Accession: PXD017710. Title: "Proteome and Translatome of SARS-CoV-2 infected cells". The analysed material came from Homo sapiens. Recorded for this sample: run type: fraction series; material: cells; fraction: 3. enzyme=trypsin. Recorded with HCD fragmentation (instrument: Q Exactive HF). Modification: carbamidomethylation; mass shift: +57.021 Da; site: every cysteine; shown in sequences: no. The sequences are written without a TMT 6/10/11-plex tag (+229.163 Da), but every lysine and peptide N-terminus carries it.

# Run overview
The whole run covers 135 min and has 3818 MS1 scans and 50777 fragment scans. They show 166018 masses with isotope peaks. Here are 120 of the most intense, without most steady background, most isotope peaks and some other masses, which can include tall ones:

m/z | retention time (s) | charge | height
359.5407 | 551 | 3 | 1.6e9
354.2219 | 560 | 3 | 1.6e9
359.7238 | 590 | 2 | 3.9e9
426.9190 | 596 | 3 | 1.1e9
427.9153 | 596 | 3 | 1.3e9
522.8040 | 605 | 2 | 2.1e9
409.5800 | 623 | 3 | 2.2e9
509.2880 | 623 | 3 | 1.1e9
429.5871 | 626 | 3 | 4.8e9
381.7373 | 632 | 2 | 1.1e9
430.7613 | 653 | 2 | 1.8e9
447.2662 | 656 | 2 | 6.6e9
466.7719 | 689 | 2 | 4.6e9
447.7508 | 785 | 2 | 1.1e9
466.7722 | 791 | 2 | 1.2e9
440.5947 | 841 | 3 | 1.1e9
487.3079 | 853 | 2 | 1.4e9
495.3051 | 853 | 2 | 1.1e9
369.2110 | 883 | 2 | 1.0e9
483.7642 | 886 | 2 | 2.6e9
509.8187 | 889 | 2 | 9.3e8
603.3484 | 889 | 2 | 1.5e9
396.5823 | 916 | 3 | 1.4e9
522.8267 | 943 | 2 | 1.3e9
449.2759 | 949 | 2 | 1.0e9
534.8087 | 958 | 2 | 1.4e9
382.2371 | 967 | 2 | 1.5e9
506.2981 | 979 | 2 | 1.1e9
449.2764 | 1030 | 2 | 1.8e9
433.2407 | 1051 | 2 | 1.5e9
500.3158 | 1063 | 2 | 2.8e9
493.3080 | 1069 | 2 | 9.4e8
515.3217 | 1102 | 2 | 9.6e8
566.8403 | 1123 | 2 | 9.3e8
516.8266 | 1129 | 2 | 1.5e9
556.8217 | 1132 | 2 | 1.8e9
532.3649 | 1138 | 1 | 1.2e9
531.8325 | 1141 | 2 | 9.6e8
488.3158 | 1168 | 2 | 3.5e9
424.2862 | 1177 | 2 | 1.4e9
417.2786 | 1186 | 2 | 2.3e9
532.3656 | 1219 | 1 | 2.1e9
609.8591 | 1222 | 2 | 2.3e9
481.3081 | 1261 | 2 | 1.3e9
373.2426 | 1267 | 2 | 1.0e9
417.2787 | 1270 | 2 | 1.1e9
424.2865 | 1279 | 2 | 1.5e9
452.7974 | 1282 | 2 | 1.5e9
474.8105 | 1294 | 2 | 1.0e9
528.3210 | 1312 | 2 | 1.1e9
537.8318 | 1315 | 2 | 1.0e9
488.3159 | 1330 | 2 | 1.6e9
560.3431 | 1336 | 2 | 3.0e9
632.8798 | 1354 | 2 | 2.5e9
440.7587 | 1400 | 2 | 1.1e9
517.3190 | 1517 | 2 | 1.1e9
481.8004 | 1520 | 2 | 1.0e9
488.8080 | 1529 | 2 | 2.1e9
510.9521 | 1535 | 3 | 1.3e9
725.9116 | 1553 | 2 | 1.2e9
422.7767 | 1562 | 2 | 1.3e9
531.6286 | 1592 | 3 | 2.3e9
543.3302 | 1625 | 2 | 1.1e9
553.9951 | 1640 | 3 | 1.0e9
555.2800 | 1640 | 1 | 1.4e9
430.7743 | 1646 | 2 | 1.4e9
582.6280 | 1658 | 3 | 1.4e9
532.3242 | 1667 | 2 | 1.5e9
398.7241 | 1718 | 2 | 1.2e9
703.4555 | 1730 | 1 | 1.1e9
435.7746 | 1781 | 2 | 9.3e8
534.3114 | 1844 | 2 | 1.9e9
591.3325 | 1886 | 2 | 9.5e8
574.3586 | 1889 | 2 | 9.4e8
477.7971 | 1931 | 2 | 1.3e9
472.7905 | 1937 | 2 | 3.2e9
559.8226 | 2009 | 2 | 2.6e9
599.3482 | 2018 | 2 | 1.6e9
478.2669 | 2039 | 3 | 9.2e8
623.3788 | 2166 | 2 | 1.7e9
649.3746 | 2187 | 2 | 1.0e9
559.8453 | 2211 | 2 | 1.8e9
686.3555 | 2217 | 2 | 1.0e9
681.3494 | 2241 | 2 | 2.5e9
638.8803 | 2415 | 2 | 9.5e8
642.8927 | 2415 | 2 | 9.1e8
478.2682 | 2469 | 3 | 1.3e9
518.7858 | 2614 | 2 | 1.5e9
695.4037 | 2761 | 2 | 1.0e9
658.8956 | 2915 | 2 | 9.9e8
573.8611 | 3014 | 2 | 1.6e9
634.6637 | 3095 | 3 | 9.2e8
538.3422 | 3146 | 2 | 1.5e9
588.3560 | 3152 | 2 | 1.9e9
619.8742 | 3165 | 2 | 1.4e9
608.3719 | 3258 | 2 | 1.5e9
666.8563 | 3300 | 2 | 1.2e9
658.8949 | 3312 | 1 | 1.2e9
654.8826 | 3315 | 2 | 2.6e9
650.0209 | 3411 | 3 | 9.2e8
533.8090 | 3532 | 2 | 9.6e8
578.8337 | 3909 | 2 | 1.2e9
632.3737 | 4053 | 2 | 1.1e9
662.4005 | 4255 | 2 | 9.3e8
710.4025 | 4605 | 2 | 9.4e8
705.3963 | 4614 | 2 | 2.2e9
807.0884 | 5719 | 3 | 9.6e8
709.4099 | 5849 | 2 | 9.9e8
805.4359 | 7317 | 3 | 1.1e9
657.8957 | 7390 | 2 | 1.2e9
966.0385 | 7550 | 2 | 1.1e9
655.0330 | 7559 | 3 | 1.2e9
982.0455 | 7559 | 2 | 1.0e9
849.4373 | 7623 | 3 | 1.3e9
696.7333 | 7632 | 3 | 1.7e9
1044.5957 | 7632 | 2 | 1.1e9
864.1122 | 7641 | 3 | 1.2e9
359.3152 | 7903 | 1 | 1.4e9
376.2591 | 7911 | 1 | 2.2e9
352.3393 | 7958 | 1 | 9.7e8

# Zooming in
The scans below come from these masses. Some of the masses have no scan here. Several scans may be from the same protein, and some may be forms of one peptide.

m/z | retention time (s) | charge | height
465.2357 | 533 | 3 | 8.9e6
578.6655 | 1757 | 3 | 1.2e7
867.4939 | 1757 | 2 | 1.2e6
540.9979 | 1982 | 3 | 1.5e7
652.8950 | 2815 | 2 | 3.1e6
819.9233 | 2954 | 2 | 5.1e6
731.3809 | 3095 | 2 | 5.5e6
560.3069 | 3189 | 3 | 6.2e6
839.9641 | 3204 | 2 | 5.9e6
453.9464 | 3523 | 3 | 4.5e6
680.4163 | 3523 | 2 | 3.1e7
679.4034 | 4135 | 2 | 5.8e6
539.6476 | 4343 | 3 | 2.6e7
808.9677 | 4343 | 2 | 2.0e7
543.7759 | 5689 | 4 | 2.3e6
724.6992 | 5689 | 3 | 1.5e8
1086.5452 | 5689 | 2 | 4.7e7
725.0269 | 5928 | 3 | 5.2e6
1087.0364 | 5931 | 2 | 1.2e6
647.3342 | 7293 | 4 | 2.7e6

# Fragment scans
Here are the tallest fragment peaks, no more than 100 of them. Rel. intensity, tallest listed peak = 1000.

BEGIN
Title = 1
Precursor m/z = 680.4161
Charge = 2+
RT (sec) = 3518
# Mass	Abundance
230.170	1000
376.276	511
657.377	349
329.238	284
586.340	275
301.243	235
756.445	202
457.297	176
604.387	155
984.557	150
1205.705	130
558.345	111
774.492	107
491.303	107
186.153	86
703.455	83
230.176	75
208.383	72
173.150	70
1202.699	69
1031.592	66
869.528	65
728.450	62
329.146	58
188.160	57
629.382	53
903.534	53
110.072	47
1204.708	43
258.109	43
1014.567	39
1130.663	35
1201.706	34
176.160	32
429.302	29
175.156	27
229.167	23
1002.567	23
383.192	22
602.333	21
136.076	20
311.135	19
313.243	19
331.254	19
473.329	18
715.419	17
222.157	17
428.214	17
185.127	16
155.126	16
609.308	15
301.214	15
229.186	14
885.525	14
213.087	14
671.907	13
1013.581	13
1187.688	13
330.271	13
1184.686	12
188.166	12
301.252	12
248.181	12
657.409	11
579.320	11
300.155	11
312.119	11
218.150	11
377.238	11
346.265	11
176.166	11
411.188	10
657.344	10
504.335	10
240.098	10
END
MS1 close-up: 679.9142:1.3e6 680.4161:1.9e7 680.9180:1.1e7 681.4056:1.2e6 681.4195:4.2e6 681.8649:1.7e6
Suggested sequence: VQEAVLDK [99%]
Protein: Golgi phosphoprotein 3 (GOLPH3, Q9H4A6)
Peak assignments: 376.276 -> y1 | 491.303 -> y2 | 604.387 -> y3 | 703.455 -> y4 | 774.492 -> y5 | 903.534 -> y6 | 1031.592 -> y7 | 329.238 -> b1 | 457.297 -> b2 | 586.340 -> b3 | 657.377 -> b4 | 756.445 -> b5 | 869.528 -> b6 | 984.557 -> b7 | 885.525 -> y6-H2O | 1013.581 -> y7-H2O | 1014.567 -> y7-NH3 | 301.243 -> a1 | 429.302 -> a2 | 558.345 -> a3 | 629.382 -> a4 | 728.450 -> a5 | 671.907 -> precursor-NH3²⁺ | 240.098 -> QE-H2O internal | 258.109 -> QE internal | 300.155 -> EAV internal | 311.135 -> QEA-H2O internal | 329.146 -> QEA internal | 428.214 -> QEAV internal | 230.170 -> intact tag

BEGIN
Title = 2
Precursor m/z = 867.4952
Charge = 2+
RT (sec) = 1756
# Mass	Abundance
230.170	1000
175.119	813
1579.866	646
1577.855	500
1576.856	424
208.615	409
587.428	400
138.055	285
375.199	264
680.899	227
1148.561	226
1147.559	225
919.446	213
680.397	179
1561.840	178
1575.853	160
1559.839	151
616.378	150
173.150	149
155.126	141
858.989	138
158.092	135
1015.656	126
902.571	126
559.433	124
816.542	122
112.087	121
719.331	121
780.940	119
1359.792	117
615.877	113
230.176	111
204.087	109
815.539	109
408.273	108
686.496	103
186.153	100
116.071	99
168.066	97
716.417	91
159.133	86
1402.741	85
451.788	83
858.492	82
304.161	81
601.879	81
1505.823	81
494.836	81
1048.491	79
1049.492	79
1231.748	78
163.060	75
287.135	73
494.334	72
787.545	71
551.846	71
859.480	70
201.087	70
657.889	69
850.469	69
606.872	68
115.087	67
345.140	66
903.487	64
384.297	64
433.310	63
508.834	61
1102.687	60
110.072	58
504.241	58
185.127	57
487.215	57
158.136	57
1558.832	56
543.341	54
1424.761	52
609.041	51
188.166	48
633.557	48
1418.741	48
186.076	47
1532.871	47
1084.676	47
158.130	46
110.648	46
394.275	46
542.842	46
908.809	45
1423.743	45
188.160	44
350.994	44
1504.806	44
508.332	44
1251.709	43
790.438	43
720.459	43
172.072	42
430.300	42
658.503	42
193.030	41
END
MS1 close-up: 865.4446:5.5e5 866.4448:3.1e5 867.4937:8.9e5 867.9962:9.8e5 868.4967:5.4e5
Suggested sequence: KVESLSQEAER [99%]
Protein: Charged multivesicular body protein 7 (CHMP7, Q8WUX9)
Peak assignments: 175.119 -> y1 | 304.161 -> y2 | 375.199 -> y3 | 504.241 -> y4 | 719.331 -> y6 | 919.446 -> y8 | 1048.491 -> y9 | 1147.559 -> y10 | 587.428 -> b1 | 686.496 -> b2 | 815.539 -> b3 | 902.571 -> b4 | 1015.656 -> b5 | 508.332 -> b5²⁺ | 1102.687 -> b6 | 551.846 -> b6²⁺ | 615.877 -> b7²⁺ | 1359.792 -> b8 | 680.397 -> b8²⁺ | 158.092 -> y1-NH3 | 287.135 -> y2-NH3 | 487.215 -> y4-NH3 | 1084.676 -> b6-H2O | 542.842 -> b6-H2O²⁺ | 606.872 -> b7-H2O²⁺ | 559.433 -> a1 | 658.503 -> a2 | 787.545 -> a3 | 858.492 -> precursor-H2O²⁺ | 345.140 -> SQE internal | 112.087 -> Imm-R-NH3 | 230.170 -> intact tag | 543.341 -> b6-H2O²⁺+i | 616.378 -> b7²⁺+i | 680.899 -> b8²⁺+i | 858.989 -> precursor-H2O²⁺+i | 1049.492 -> y9+i | 1148.561 -> y10+i

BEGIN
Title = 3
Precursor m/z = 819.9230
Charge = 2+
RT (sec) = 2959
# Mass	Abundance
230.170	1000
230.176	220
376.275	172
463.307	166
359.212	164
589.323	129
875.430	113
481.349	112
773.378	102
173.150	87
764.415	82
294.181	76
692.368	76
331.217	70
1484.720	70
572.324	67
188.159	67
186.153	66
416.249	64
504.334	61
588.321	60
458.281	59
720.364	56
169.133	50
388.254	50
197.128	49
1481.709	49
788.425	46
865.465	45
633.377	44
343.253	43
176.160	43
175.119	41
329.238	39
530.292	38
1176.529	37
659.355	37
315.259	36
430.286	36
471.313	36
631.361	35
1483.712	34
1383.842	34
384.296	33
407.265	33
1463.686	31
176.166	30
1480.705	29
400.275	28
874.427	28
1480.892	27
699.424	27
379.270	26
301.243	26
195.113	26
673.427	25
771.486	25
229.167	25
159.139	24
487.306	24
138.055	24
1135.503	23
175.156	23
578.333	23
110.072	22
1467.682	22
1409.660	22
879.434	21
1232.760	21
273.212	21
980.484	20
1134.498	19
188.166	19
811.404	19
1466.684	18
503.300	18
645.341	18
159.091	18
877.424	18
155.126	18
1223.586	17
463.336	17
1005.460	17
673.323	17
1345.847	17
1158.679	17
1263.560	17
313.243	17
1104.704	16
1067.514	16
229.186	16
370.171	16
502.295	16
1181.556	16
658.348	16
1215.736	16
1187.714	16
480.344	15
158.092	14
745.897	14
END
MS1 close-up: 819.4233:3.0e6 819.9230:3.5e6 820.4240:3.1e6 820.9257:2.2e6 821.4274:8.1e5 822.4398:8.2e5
Suggested sequence: EVNSTDWDSK [99%]
Protein: Charged multivesicular body protein 7 (CHMP7, Q8WUX9)
Peak assignments: 376.275 -> y1 | 463.307 -> y2 | 578.333 -> y3 | 764.415 -> y4 | 879.434 -> y5 | 980.484 -> y6 | 1067.514 -> y7 | 1181.556 -> y8 | 359.212 -> b1 | 458.281 -> b2 | 572.324 -> b3 | 659.355 -> b4 | 875.430 -> b6 | 1176.529 -> b8 | 1263.560 -> b9 | 331.217 -> a1 | 430.286 -> a2 | 631.361 -> a4 | 811.404 -> precursor-NH3²⁺ | 159.091 -> Imm-W | 230.170 -> intact tag

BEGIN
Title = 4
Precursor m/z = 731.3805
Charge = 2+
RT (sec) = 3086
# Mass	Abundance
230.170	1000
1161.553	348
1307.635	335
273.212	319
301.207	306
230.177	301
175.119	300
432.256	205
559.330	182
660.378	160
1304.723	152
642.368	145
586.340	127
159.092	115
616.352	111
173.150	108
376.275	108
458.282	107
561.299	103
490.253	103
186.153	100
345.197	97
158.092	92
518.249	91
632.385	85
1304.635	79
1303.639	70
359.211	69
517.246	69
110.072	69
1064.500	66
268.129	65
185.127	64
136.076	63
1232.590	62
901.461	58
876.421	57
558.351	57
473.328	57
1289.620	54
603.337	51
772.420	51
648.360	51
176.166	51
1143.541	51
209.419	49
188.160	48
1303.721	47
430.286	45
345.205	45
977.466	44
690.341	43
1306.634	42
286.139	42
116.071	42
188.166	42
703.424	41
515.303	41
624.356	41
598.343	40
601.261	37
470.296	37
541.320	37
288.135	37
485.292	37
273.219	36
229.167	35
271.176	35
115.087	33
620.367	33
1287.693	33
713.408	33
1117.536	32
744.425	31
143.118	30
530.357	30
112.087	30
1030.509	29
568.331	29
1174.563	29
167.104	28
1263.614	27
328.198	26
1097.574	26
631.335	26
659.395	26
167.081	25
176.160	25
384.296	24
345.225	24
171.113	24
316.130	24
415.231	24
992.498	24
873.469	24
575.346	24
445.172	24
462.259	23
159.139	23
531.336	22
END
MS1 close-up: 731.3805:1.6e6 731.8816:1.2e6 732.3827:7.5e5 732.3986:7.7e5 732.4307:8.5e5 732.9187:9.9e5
Suggested sequence: APSTWEESGLR [99%]
Protein: rRNA methyltransferase 3, mitochondrial (MRM3, Q9HC36)
Peak assignments: 175.119 -> y1 | 345.225 -> y3 | 432.256 -> y4 | 561.299 -> y5 | 690.341 -> y6 | 876.421 -> y7 | 977.466 -> y8 | 1064.500 -> y9 | 1161.553 -> y10 | 301.207 -> b1 | 485.292 -> b3 | 586.340 -> b4 | 772.420 -> b5 | 901.461 -> b6 | 1030.509 -> b7 | 1117.536 -> b8 | 1174.563 -> b9 | 158.092 -> y1-NH3 | 271.176 -> y2-NH3 | 328.198 -> y3-NH3 | 415.231 -> y4-NH3 | 1143.541 -> y10-H2O | 568.331 -> b4-H2O | 273.212 -> a1 | 744.425 -> a5 | 873.469 -> a6 | 268.129 -> PST-H2O internal | 286.139 -> PST internal | 445.172 -> WEE internal | 601.261 -> PSTWE internal | 112.087 -> Imm-R-NH3 | 159.092 -> Imm-W | 230.170 -> intact tag

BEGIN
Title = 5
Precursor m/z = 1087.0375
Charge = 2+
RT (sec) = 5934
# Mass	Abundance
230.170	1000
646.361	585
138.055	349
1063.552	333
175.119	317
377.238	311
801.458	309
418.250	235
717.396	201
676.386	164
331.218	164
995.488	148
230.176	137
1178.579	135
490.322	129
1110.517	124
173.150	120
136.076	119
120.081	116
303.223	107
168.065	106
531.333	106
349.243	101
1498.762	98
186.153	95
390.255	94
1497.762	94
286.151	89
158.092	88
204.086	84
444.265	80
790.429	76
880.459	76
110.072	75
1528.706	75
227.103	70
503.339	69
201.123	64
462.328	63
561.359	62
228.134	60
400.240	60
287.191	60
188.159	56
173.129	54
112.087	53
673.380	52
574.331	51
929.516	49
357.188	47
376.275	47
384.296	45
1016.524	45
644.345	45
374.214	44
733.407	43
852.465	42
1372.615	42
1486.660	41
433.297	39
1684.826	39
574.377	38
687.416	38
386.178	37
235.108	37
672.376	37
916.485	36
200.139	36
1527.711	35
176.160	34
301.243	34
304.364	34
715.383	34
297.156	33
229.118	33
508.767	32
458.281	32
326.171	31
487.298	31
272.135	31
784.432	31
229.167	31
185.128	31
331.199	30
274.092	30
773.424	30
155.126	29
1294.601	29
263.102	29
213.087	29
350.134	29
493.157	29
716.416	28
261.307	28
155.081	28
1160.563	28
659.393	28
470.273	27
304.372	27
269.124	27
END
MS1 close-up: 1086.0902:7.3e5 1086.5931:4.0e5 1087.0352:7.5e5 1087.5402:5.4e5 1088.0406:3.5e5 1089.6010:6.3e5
Suggested sequence: TSIDAYDN[+0.9840]FDNISLAQR [99%]
Protein: Clathrin heavy chain 1 (CLTC, Q00610)
Peak assignments: 175.119 -> y1 | 374.214 -> y3 | 487.298 -> y4 | 574.331 -> y5 | 687.416 -> y6 | 801.458 -> y7 | 916.485 -> y8 | 1063.552 -> y9 | 1178.579 -> y10 | 1527.711 -> y13 | 331.218 -> b1 | 418.250 -> b2 | 531.333 -> b3 | 646.361 -> b4 | 717.396 -> b5 | 880.459 -> b6 | 995.488 -> b7 | 1110.517 -> b8 | 1372.615 -> b10 | 1486.660 -> b11 | 158.092 -> y1-NH3 | 286.151 -> y2-NH3 | 357.188 -> y3-NH3 | 470.273 -> y4-NH3 | 784.432 -> y7-NH3 | 1160.563 -> y10-H2O | 400.240 -> b2-H2O | 303.223 -> a1 | 390.255 -> a2 | 503.339 -> a3 | 852.465 -> a6 | 173.129 -> SI-CO internal | 185.128 -> LA internal | 200.139 -> NI-CO internal | 201.123 -> SI internal | 228.134 -> NI internal | 229.118 -> ID internal | 235.108 -> AY internal | 263.102 -> N[+0.9840]F internal | 350.134 -> DAY internal | 493.157 -> DN[+0.9840]FD internal | 112.087 -> Imm-R-NH3 | 120.081 -> Imm-F | 136.076 -> Imm-Y | 230.170 -> intact tag

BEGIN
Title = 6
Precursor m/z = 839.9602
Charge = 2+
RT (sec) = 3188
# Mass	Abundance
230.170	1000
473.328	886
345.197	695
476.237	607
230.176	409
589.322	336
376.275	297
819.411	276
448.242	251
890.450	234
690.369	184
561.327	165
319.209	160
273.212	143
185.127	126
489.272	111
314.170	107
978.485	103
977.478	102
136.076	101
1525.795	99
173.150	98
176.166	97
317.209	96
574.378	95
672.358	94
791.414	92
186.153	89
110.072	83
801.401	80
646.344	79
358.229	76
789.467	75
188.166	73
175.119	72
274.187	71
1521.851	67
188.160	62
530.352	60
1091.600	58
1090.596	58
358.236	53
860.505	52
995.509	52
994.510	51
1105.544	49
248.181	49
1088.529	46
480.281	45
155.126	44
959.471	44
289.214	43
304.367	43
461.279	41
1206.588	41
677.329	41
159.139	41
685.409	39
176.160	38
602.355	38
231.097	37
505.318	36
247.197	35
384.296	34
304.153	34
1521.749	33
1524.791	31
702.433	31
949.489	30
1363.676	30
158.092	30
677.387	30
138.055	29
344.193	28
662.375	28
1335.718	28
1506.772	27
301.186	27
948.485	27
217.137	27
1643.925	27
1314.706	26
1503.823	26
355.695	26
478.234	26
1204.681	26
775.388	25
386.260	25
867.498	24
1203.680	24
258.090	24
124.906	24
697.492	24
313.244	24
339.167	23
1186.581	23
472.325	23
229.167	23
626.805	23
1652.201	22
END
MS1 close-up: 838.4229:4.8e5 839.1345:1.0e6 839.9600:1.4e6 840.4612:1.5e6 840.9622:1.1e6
Suggested sequence: DMITEASQTPK [99%]
Protein: Large ribosomal subunit protein mL62 (MRPL58, Q14197)
Peak assignments: 376.275 -> y1 | 473.328 -> y2 | 574.378 -> y3 | 702.433 -> y4 | 789.467 -> y5 | 860.505 -> y6 | 1090.596 -> y8 | 1203.680 -> y9 | 345.197 -> b1 | 476.237 -> b2 | 589.322 -> b3 | 690.369 -> b4 | 819.411 -> b5 | 890.450 -> b6 | 977.478 -> b7 | 1105.544 -> b8 | 1206.588 -> b9 | 685.409 -> y4-NH3 | 672.358 -> b4-H2O | 801.401 -> b5-H2O | 959.471 -> b7-H2O | 448.242 -> a2 | 561.327 -> a3 | 662.375 -> a4 | 791.414 -> a5 | 949.489 -> a7 | 231.097 -> TE internal | 230.170 -> intact tag | 978.485 -> b7+i | 1091.600 -> y8+i | 1204.681 -> y9+i

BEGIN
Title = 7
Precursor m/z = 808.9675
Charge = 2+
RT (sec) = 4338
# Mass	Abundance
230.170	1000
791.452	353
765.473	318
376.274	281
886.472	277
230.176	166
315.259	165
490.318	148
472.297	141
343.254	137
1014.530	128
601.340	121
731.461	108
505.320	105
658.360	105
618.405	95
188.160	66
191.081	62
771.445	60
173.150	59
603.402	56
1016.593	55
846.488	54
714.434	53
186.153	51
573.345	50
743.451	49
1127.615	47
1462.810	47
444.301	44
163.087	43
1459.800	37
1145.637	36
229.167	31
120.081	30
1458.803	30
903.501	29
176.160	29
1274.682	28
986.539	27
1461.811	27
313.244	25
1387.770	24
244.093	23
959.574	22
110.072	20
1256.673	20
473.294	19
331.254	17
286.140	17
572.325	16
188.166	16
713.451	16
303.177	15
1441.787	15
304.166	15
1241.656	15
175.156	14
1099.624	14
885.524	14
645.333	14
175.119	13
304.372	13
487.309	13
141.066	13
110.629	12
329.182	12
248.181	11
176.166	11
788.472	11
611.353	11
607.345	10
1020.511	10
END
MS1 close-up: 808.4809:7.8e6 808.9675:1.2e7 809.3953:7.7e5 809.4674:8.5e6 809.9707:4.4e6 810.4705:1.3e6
Suggested sequence: IEEGLDQINK [99%]
Protein: Synaptosomal-associated protein 23 (SNAP23, O00161)
Peak assignments: 376.274 -> y1 | 490.318 -> y2 | 603.402 -> y3 | 731.461 -> y4 | 846.488 -> y5 | 959.574 -> y6 | 1016.593 -> y7 | 1145.637 -> y8 | 1274.682 -> y9 | 343.254 -> b1 | 472.297 -> b2 | 601.340 -> b3 | 658.360 -> b4 | 771.445 -> b5 | 886.472 -> b6 | 1014.530 -> b7 | 1127.615 -> b8 | 1241.656 -> b9 | 473.294 -> y2-NH3 | 713.451 -> y4-H2O | 714.434 -> y4-NH3 | 1256.673 -> y9-H2O | 315.259 -> a1 | 444.301 -> a2 | 573.345 -> a3 | 743.451 -> a5 | 986.539 -> a7 | 1099.624 -> a8 | 244.093 -> DQ internal | 286.140 -> GLD internal | 230.170 -> intact tag

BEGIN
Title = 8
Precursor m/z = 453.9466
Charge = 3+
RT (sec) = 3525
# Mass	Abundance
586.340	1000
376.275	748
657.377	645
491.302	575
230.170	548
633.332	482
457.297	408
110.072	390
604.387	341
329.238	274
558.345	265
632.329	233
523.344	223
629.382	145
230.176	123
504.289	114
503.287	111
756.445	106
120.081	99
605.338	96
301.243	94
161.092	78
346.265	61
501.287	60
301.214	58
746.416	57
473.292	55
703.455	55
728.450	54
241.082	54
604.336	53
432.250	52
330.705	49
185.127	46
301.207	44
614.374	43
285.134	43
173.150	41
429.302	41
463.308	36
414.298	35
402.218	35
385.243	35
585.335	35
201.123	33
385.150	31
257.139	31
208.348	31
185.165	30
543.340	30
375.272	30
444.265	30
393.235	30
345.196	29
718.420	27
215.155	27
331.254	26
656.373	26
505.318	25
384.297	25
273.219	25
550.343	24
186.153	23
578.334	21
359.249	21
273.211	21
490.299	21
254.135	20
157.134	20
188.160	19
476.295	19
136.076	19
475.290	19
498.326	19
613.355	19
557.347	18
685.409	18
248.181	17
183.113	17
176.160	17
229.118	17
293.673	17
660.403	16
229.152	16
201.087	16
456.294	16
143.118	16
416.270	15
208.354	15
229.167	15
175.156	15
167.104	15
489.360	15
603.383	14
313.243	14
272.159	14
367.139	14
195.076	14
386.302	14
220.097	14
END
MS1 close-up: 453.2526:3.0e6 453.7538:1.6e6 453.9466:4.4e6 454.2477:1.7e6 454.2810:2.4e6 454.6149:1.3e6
Same neutral mass as scan 1, at another charge and at about the same time. Shared peaks include that scan's b2, b3, b4, b5, y1, y2, y3 and y4.
Suggested sequence: VQEAVLDK [99%]
Protein: Golgi phosphoprotein 3 (GOLPH3, Q9H4A6)
Peak assignments: 376.275 -> y1 | 491.302 -> y2 | 604.387 -> y3 | 703.455 -> y4 | 329.238 -> b1 | 457.297 -> b2 | 586.340 -> b3 | 657.377 -> b4 | 756.445 -> b5 | 359.249 -> y1-NH3 | 473.292 -> y2-H2O | 301.243 -> a1 | 429.302 -> a2 | 558.345 -> a3 | 629.382 -> a4 | 728.450 -> a5 | 201.087 -> EA internal | 201.123 -> LD-CO internal | 229.118 -> LD internal | 230.170 -> intact tag

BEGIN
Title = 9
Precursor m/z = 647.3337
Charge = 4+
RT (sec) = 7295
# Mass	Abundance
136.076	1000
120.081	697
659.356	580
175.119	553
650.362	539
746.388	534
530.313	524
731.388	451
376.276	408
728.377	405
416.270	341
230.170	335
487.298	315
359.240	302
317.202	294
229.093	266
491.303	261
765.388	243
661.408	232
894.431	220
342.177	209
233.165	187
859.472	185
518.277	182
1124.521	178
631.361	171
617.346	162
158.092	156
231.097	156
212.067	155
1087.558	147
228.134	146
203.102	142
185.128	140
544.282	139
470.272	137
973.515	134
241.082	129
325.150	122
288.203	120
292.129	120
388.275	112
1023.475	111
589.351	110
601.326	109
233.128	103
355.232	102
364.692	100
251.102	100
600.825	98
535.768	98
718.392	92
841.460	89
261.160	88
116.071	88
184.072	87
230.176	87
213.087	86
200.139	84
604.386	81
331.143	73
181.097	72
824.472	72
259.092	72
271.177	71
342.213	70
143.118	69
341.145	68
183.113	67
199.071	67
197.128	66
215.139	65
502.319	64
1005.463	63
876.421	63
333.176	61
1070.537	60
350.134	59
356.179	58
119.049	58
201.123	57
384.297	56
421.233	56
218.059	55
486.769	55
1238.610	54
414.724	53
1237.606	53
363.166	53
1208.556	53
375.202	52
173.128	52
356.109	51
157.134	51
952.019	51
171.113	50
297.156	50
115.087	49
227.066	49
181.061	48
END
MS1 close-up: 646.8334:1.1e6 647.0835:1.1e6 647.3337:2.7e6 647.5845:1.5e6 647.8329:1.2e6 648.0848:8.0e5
Suggested sequence: SVNESLNNLFITEEDYQALR at M+2 [99%]
Protein: Clathrin heavy chain 1 (CLTC, Q00610)
Peak assignments: 175.119 -> y1 | 288.203 -> y2 | 359.240 -> y3 | 487.298 -> y4 | 650.362 -> y5 | 765.388 -> y6 | 894.431 -> y7 | 1023.475 -> y8 | 1124.521 -> y9 | 1237.606 -> y10 | 317.202 -> b1 | 416.270 -> b2 | 530.313 -> b3 | 659.356 -> b4 | 746.388 -> b5 | 859.472 -> b6 | 973.515 -> b7 | 1087.558 -> b8 | 158.092 -> y1-NH3 | 271.177 -> y2-NH3 | 342.213 -> y3-NH3 | 470.272 -> y4-NH3 | 876.421 -> y7-H2O | 1005.463 -> y8-H2O | 728.377 -> b5-H2O | 841.460 -> b6-H2O | 1070.537 -> b8-NH3 | 388.275 -> a2 | 502.319 -> a3 | 631.361 -> a4 | 718.392 -> a5 | 157.134 -> AL-CO internal | 173.128 -> SL-CO internal | 183.113 -> SL-H2O internal | 185.128 -> AL internal | 197.128 -> IT-H2O internal | 200.139 -> LN-CO internal | 201.123 -> SL internal | 203.102 -> TE-CO internal | 213.087 -> TE-H2O internal | 215.139 -> IT internal | 228.134 -> LN internal | 229.093 -> NN internal | 231.097 -> TE internal | 233.165 -> LF-CO internal | 241.082 -> EE-H2O internal | 259.092 -> EE internal | 261.160 -> LF internal | 292.129 -> YQ internal | 342.177 -> LNN internal | 363.166 -> YQA internal | 375.202 -> NLF internal | 120.081 -> Imm-F | 136.076 -> Imm-Y | 230.170 -> intact tag | 1238.610 -> y10+i

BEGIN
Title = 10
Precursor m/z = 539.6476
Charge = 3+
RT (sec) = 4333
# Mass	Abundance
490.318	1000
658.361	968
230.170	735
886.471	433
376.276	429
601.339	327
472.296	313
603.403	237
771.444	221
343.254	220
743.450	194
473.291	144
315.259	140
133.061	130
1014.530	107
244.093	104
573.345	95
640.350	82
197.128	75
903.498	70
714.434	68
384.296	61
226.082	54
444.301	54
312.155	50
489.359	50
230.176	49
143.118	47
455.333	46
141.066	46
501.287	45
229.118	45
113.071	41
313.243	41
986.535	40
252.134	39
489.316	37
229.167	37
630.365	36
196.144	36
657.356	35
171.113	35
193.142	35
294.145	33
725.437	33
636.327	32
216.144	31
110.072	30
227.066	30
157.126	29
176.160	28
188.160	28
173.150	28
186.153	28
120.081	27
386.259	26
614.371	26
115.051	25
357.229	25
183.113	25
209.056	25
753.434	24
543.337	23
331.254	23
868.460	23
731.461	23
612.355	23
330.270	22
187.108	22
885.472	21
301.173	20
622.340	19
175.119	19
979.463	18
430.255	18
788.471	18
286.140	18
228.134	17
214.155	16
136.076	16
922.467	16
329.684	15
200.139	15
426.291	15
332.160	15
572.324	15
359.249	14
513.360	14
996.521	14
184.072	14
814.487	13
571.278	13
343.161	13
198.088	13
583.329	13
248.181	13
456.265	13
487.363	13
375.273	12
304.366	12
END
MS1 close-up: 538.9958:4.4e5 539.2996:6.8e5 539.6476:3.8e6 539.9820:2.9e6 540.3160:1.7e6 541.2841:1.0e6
The same neutral mass as scan 7, at another charge and at about the same time. Recurring here: that scan's b4, b5, b6, b7, y1, y2, y3 and y4.
Suggested sequence: IEEGLDQINK [99%]
Protein: Synaptosomal-associated protein 23 (SNAP23, O00161)
Peak assignments: 376.276 -> y1 | 490.318 -> y2 | 603.403 -> y3 | 731.461 -> y4 | 343.254 -> b1 | 472.296 -> b2 | 601.339 -> b3 | 658.361 -> b4 | 771.444 -> b5 | 886.471 -> b6 | 1014.530 -> b7 | 359.249 -> y1-NH3 | 473.291 -> y2-NH3 | 714.434 -> y4-NH3 | 583.329 -> b3-H2O | 640.350 -> b4-H2O | 753.434 -> b5-H2O | 868.460 -> b6-H2O | 996.521 -> b7-H2O | 315.259 -> a1 | 444.301 -> a2 | 573.345 -> a3 | 630.365 -> a4 | 743.450 -> a5 | 986.535 -> a7 | 143.118 -> GL-CO internal | 171.113 -> GL internal | 200.139 -> IN-CO internal | 228.134 -> IN internal | 229.118 -> LD internal | 244.093 -> DQ internal | 286.140 -> GLD internal | 230.170 -> intact tag

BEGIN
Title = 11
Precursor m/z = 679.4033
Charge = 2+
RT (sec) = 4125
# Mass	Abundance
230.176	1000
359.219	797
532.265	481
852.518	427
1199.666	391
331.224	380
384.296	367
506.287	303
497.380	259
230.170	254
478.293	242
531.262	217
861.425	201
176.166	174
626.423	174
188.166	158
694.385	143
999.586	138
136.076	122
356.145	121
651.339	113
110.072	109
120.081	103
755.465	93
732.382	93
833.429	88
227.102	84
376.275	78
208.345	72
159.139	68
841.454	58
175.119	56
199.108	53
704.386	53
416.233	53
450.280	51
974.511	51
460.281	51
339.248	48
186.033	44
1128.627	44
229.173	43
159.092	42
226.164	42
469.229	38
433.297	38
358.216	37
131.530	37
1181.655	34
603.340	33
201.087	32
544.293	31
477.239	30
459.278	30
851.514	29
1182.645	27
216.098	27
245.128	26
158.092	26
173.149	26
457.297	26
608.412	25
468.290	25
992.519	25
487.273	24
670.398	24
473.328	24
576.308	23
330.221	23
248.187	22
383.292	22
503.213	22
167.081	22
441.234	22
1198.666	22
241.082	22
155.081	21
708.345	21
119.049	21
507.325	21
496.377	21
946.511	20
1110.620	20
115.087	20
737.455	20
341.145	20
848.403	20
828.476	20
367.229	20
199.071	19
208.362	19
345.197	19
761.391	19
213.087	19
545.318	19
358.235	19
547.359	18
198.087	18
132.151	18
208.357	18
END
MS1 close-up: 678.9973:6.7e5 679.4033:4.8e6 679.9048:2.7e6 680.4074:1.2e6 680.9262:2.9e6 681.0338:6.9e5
Suggested sequence: unassigned

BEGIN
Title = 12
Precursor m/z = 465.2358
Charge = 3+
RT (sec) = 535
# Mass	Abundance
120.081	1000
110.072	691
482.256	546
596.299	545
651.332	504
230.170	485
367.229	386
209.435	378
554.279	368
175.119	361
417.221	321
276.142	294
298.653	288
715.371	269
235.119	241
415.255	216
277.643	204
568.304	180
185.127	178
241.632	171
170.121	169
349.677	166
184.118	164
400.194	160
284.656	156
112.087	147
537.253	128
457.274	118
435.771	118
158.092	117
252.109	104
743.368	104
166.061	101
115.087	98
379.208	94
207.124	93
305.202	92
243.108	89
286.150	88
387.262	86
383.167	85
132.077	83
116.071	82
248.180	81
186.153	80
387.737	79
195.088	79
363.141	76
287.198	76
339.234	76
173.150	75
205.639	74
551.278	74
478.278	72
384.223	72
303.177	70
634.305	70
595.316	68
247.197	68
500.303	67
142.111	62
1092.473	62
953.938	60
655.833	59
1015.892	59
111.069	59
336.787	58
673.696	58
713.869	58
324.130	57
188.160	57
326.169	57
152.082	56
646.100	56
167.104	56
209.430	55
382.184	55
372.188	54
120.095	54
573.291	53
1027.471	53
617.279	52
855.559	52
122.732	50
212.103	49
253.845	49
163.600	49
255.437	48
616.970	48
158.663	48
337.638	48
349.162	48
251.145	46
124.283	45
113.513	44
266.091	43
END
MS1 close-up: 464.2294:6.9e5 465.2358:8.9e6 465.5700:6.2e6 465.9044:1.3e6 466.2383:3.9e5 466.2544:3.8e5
Suggested sequence: HDNFPHNQR [99%]
Protein: Translin-associated protein X (TSNAX, Q99598)
Peak assignments: 175.119 -> y1 | 303.177 -> y2 | 417.221 -> y3 | 554.279 -> y4 | 277.643 -> y4²⁺ | 651.332 -> y5 | 326.169 -> y5²⁺ | 1027.471 -> y8 | 367.229 -> b1 | 184.118 -> b1²⁺ | 482.256 -> b2 | 241.632 -> b2²⁺ | 596.299 -> b3 | 298.653 -> b3²⁺ | 743.368 -> b4 | 372.188 -> b4²⁺ | 158.092 -> y1-NH3 | 286.150 -> y2-NH3 | 400.194 -> y3-NH3 | 537.253 -> y4-NH3 | 634.305 -> y5-NH3 | 339.234 -> a1 | 568.304 -> a3 | 715.371 -> a4 | 207.124 -> PH-CO internal | 235.119 -> PH internal | 243.108 -> NQ internal | 252.109 -> HN internal | 349.162 -> PHN internal | 110.072 -> Imm-H | 112.087 -> Imm-R-NH3 | 120.081 -> Imm-F | 230.170 -> intact tag

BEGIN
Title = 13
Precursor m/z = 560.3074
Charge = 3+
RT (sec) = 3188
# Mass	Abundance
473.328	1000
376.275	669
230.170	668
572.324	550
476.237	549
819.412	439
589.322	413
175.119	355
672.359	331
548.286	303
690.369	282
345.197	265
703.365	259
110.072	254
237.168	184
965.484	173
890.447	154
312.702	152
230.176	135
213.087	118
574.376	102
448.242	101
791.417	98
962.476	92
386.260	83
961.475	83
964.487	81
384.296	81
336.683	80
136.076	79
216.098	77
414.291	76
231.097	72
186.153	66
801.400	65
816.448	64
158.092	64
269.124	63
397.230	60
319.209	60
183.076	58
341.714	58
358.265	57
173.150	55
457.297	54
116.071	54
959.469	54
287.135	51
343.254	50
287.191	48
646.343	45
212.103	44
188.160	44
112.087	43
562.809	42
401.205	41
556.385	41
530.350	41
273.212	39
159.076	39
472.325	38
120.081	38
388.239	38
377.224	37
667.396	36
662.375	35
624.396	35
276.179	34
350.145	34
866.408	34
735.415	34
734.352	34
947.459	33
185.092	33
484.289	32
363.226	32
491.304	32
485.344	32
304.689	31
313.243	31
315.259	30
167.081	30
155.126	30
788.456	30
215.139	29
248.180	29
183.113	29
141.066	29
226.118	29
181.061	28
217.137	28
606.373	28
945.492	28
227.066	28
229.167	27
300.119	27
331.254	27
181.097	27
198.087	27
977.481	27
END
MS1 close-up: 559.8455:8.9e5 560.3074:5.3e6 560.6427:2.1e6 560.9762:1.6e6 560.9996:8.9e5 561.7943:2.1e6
Same neutral mass as scan 6, at another charge and at about the same time. The peaks in common include scan 6's b3, b4, b5, b6, b7, y1, y2 and y3.
Suggested sequence: DMITEASQTPK [99%]
Protein: Large ribosomal subunit protein mL62 (MRPL58, Q14197)
Peak assignments: 376.275 -> y1 | 473.328 -> y2 | 237.168 -> y2²⁺ | 574.376 -> y3 | 345.197 -> b1 | 476.237 -> b2 | 589.322 -> b3 | 690.369 -> b4 | 819.412 -> b5 | 890.447 -> b6 | 977.481 -> b7 | 358.265 -> y1-H2O | 672.359 -> b4-H2O | 801.400 -> b5-H2O | 959.469 -> b7-H2O | 448.242 -> a2 | 662.375 -> a4 | 791.417 -> a5 | 141.066 -> AS-H2O internal | 159.076 -> AS internal | 198.087 -> SQ-H2O internal | 213.087 -> TE-H2O internal | 215.139 -> IT internal | 216.098 -> SQ internal | 231.097 -> TE internal | 269.124 -> ASQ-H2O internal | 287.135 -> ASQ internal | 230.170 -> intact tag

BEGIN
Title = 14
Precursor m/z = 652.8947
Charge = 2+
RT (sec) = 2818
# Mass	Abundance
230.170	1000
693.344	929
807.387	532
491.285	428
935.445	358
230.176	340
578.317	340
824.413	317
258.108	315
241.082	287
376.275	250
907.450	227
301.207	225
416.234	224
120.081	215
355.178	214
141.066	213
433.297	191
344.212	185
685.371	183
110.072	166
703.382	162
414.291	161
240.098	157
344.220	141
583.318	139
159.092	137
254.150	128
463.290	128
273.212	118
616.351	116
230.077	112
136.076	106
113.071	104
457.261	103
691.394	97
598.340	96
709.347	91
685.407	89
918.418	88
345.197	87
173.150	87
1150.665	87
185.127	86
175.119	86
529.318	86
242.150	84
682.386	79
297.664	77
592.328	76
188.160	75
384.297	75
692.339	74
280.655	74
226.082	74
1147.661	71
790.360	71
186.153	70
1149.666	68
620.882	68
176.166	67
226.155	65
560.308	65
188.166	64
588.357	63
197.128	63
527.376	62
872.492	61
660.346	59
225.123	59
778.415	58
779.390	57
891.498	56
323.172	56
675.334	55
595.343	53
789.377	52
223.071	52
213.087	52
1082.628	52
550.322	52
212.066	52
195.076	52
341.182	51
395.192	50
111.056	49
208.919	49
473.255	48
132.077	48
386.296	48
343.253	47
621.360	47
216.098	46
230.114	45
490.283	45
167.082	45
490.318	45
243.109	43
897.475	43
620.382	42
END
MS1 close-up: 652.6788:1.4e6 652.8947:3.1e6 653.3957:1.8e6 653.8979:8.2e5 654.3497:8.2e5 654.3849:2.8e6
Suggested sequence: AIITEDGK [90%]
Protein: PH domain leucine-rich repeat-containing protein phosphatase 1 (PHLPP1, O60346)
Peak assignments: 376.275 -> y1 | 433.297 -> y2 | 778.415 -> y5 | 891.498 -> y6 | 301.207 -> b1 | 414.291 -> b2 | 527.376 -> b3 | 872.492 -> b6 | 660.346 -> y4-NH3 | 273.212 -> a1 | 386.296 -> a2 | 230.170 -> intact tag

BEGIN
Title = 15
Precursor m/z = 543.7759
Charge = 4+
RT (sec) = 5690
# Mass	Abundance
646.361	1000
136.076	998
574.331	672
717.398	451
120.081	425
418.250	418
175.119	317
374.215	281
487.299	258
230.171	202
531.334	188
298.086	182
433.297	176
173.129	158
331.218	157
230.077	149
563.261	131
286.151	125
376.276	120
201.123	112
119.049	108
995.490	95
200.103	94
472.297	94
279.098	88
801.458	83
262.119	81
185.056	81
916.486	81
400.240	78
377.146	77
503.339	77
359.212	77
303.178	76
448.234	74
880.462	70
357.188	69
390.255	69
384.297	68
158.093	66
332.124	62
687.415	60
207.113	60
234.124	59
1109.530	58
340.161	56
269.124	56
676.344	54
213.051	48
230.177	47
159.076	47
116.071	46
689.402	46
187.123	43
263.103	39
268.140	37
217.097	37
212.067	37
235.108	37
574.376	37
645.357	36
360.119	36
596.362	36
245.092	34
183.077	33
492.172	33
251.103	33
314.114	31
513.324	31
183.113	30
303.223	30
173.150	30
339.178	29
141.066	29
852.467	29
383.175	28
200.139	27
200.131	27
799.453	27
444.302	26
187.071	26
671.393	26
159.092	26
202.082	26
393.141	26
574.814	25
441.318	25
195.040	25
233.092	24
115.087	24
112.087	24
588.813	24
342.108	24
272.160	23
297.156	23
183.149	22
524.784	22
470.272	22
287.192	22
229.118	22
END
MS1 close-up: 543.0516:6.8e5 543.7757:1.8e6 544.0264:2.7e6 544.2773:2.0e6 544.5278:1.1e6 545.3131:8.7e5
Relative to scan 5, this peptide measures about 0.99 Da lighter. The peaks in common include scan 5's b7, y1, y3, y4, y5, y6, y7 and y8. Shifted by that mass: scan 5's b8 to 1109.530.
Suggested sequence: TSIDAYDNFDNISLAQR [99%]
Protein: Clathrin heavy chain 1 (CLTC, Q00610)
Peak assignments: 175.119 -> y1 | 303.178 -> y2 | 374.215 -> y3 | 487.299 -> y4 | 574.331 -> y5 | 687.415 -> y6 | 801.458 -> y7 | 916.486 -> y8 | 331.218 -> b1 | 418.250 -> b2 | 531.334 -> b3 | 646.361 -> b4 | 717.398 -> b5 | 880.462 -> b6 | 995.490 -> b7 | 1109.530 -> b8 | 158.093 -> y1-NH3 | 286.151 -> y2-NH3 | 357.188 -> y3-NH3 | 470.272 -> y4-NH3 | 400.240 -> b2-H2O | 513.324 -> b3-H2O | 303.223 -> a1 | 390.255 -> a2 | 503.339 -> a3 | 689.402 -> a5 | 852.467 -> a6 | 159.076 -> DA-CO internal | 173.129 -> SI-CO internal | 183.113 -> SI-H2O internal | 187.071 -> DA internal | 200.103 -> AQ internal | 201.123 -> SI internal | 202.082 -> DN-CO internal | 207.113 -> AY-CO internal | 229.118 -> ID internal | 230.077 -> DN internal | 234.124 -> NF-CO internal | 235.108 -> AY internal | 251.103 -> YD-CO internal | 262.119 -> NF internal | 263.103 -> FD internal | 272.160 -> SLA internal | 279.098 -> YD internal | 377.146 -> DNF internal | 393.141 -> YDN internal | 492.172 -> DNFD internal | 112.087 -> Imm-R-NH3 | 120.081 -> Imm-F | 136.076 -> Imm-Y | 230.171 -> intact tag

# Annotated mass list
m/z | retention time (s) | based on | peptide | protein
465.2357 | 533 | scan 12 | HDNFPHNQR | TSNAX
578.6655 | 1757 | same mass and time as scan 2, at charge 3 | KVESLSQEAER | CHMP7
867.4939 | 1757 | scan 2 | KVESLSQEAER | CHMP7
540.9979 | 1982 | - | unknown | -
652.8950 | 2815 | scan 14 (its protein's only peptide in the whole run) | AIITEDGK | PHLPP1 (rests on one peptide)
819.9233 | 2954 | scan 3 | EVNSTDWDSK | CHMP7
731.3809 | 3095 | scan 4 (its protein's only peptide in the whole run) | APSTWEESGLR | MRM3 (rests on one peptide)
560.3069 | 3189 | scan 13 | DMITEASQTPK | MRPL58
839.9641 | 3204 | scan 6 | DMITEASQTPK | MRPL58
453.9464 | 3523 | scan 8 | VQEAVLDK | GOLPH3
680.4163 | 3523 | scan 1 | VQEAVLDK | GOLPH3
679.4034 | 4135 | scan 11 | unknown | -
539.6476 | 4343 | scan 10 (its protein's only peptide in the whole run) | IEEGLDQINK | SNAP23 (rests on one peptide)
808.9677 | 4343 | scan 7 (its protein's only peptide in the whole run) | IEEGLDQINK | SNAP23 (rests on one peptide)
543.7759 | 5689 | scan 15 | TSIDAYDNFDNISLAQR | CLTC
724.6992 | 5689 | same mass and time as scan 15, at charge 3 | TSIDAYDNFDNISLAQR | CLTC
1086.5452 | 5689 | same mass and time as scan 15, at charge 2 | TSIDAYDNFDNISLAQR | CLTC
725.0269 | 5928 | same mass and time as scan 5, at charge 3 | TSIDAYDN[+0.9840]FDNISLAQR | CLTC
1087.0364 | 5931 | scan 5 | TSIDAYDN[+0.9840]FDNISLAQR | CLTC
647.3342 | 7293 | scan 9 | SVNESLNNLFITEEDYQALR at M+2 | CLTC

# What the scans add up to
- Scans 2 and 3: 2 peptides of Charged multivesicular body protein 7 (CHMP7, Q8WUX9). These scans cover residues 43-52 and 254-264 of its 453 residues.
- Scans 5, 9 and 15: 2 peptides of Clathrin heavy chain 1 (CLTC, Q00610). These scans cover residues 1462-1498 of its 1675 residues.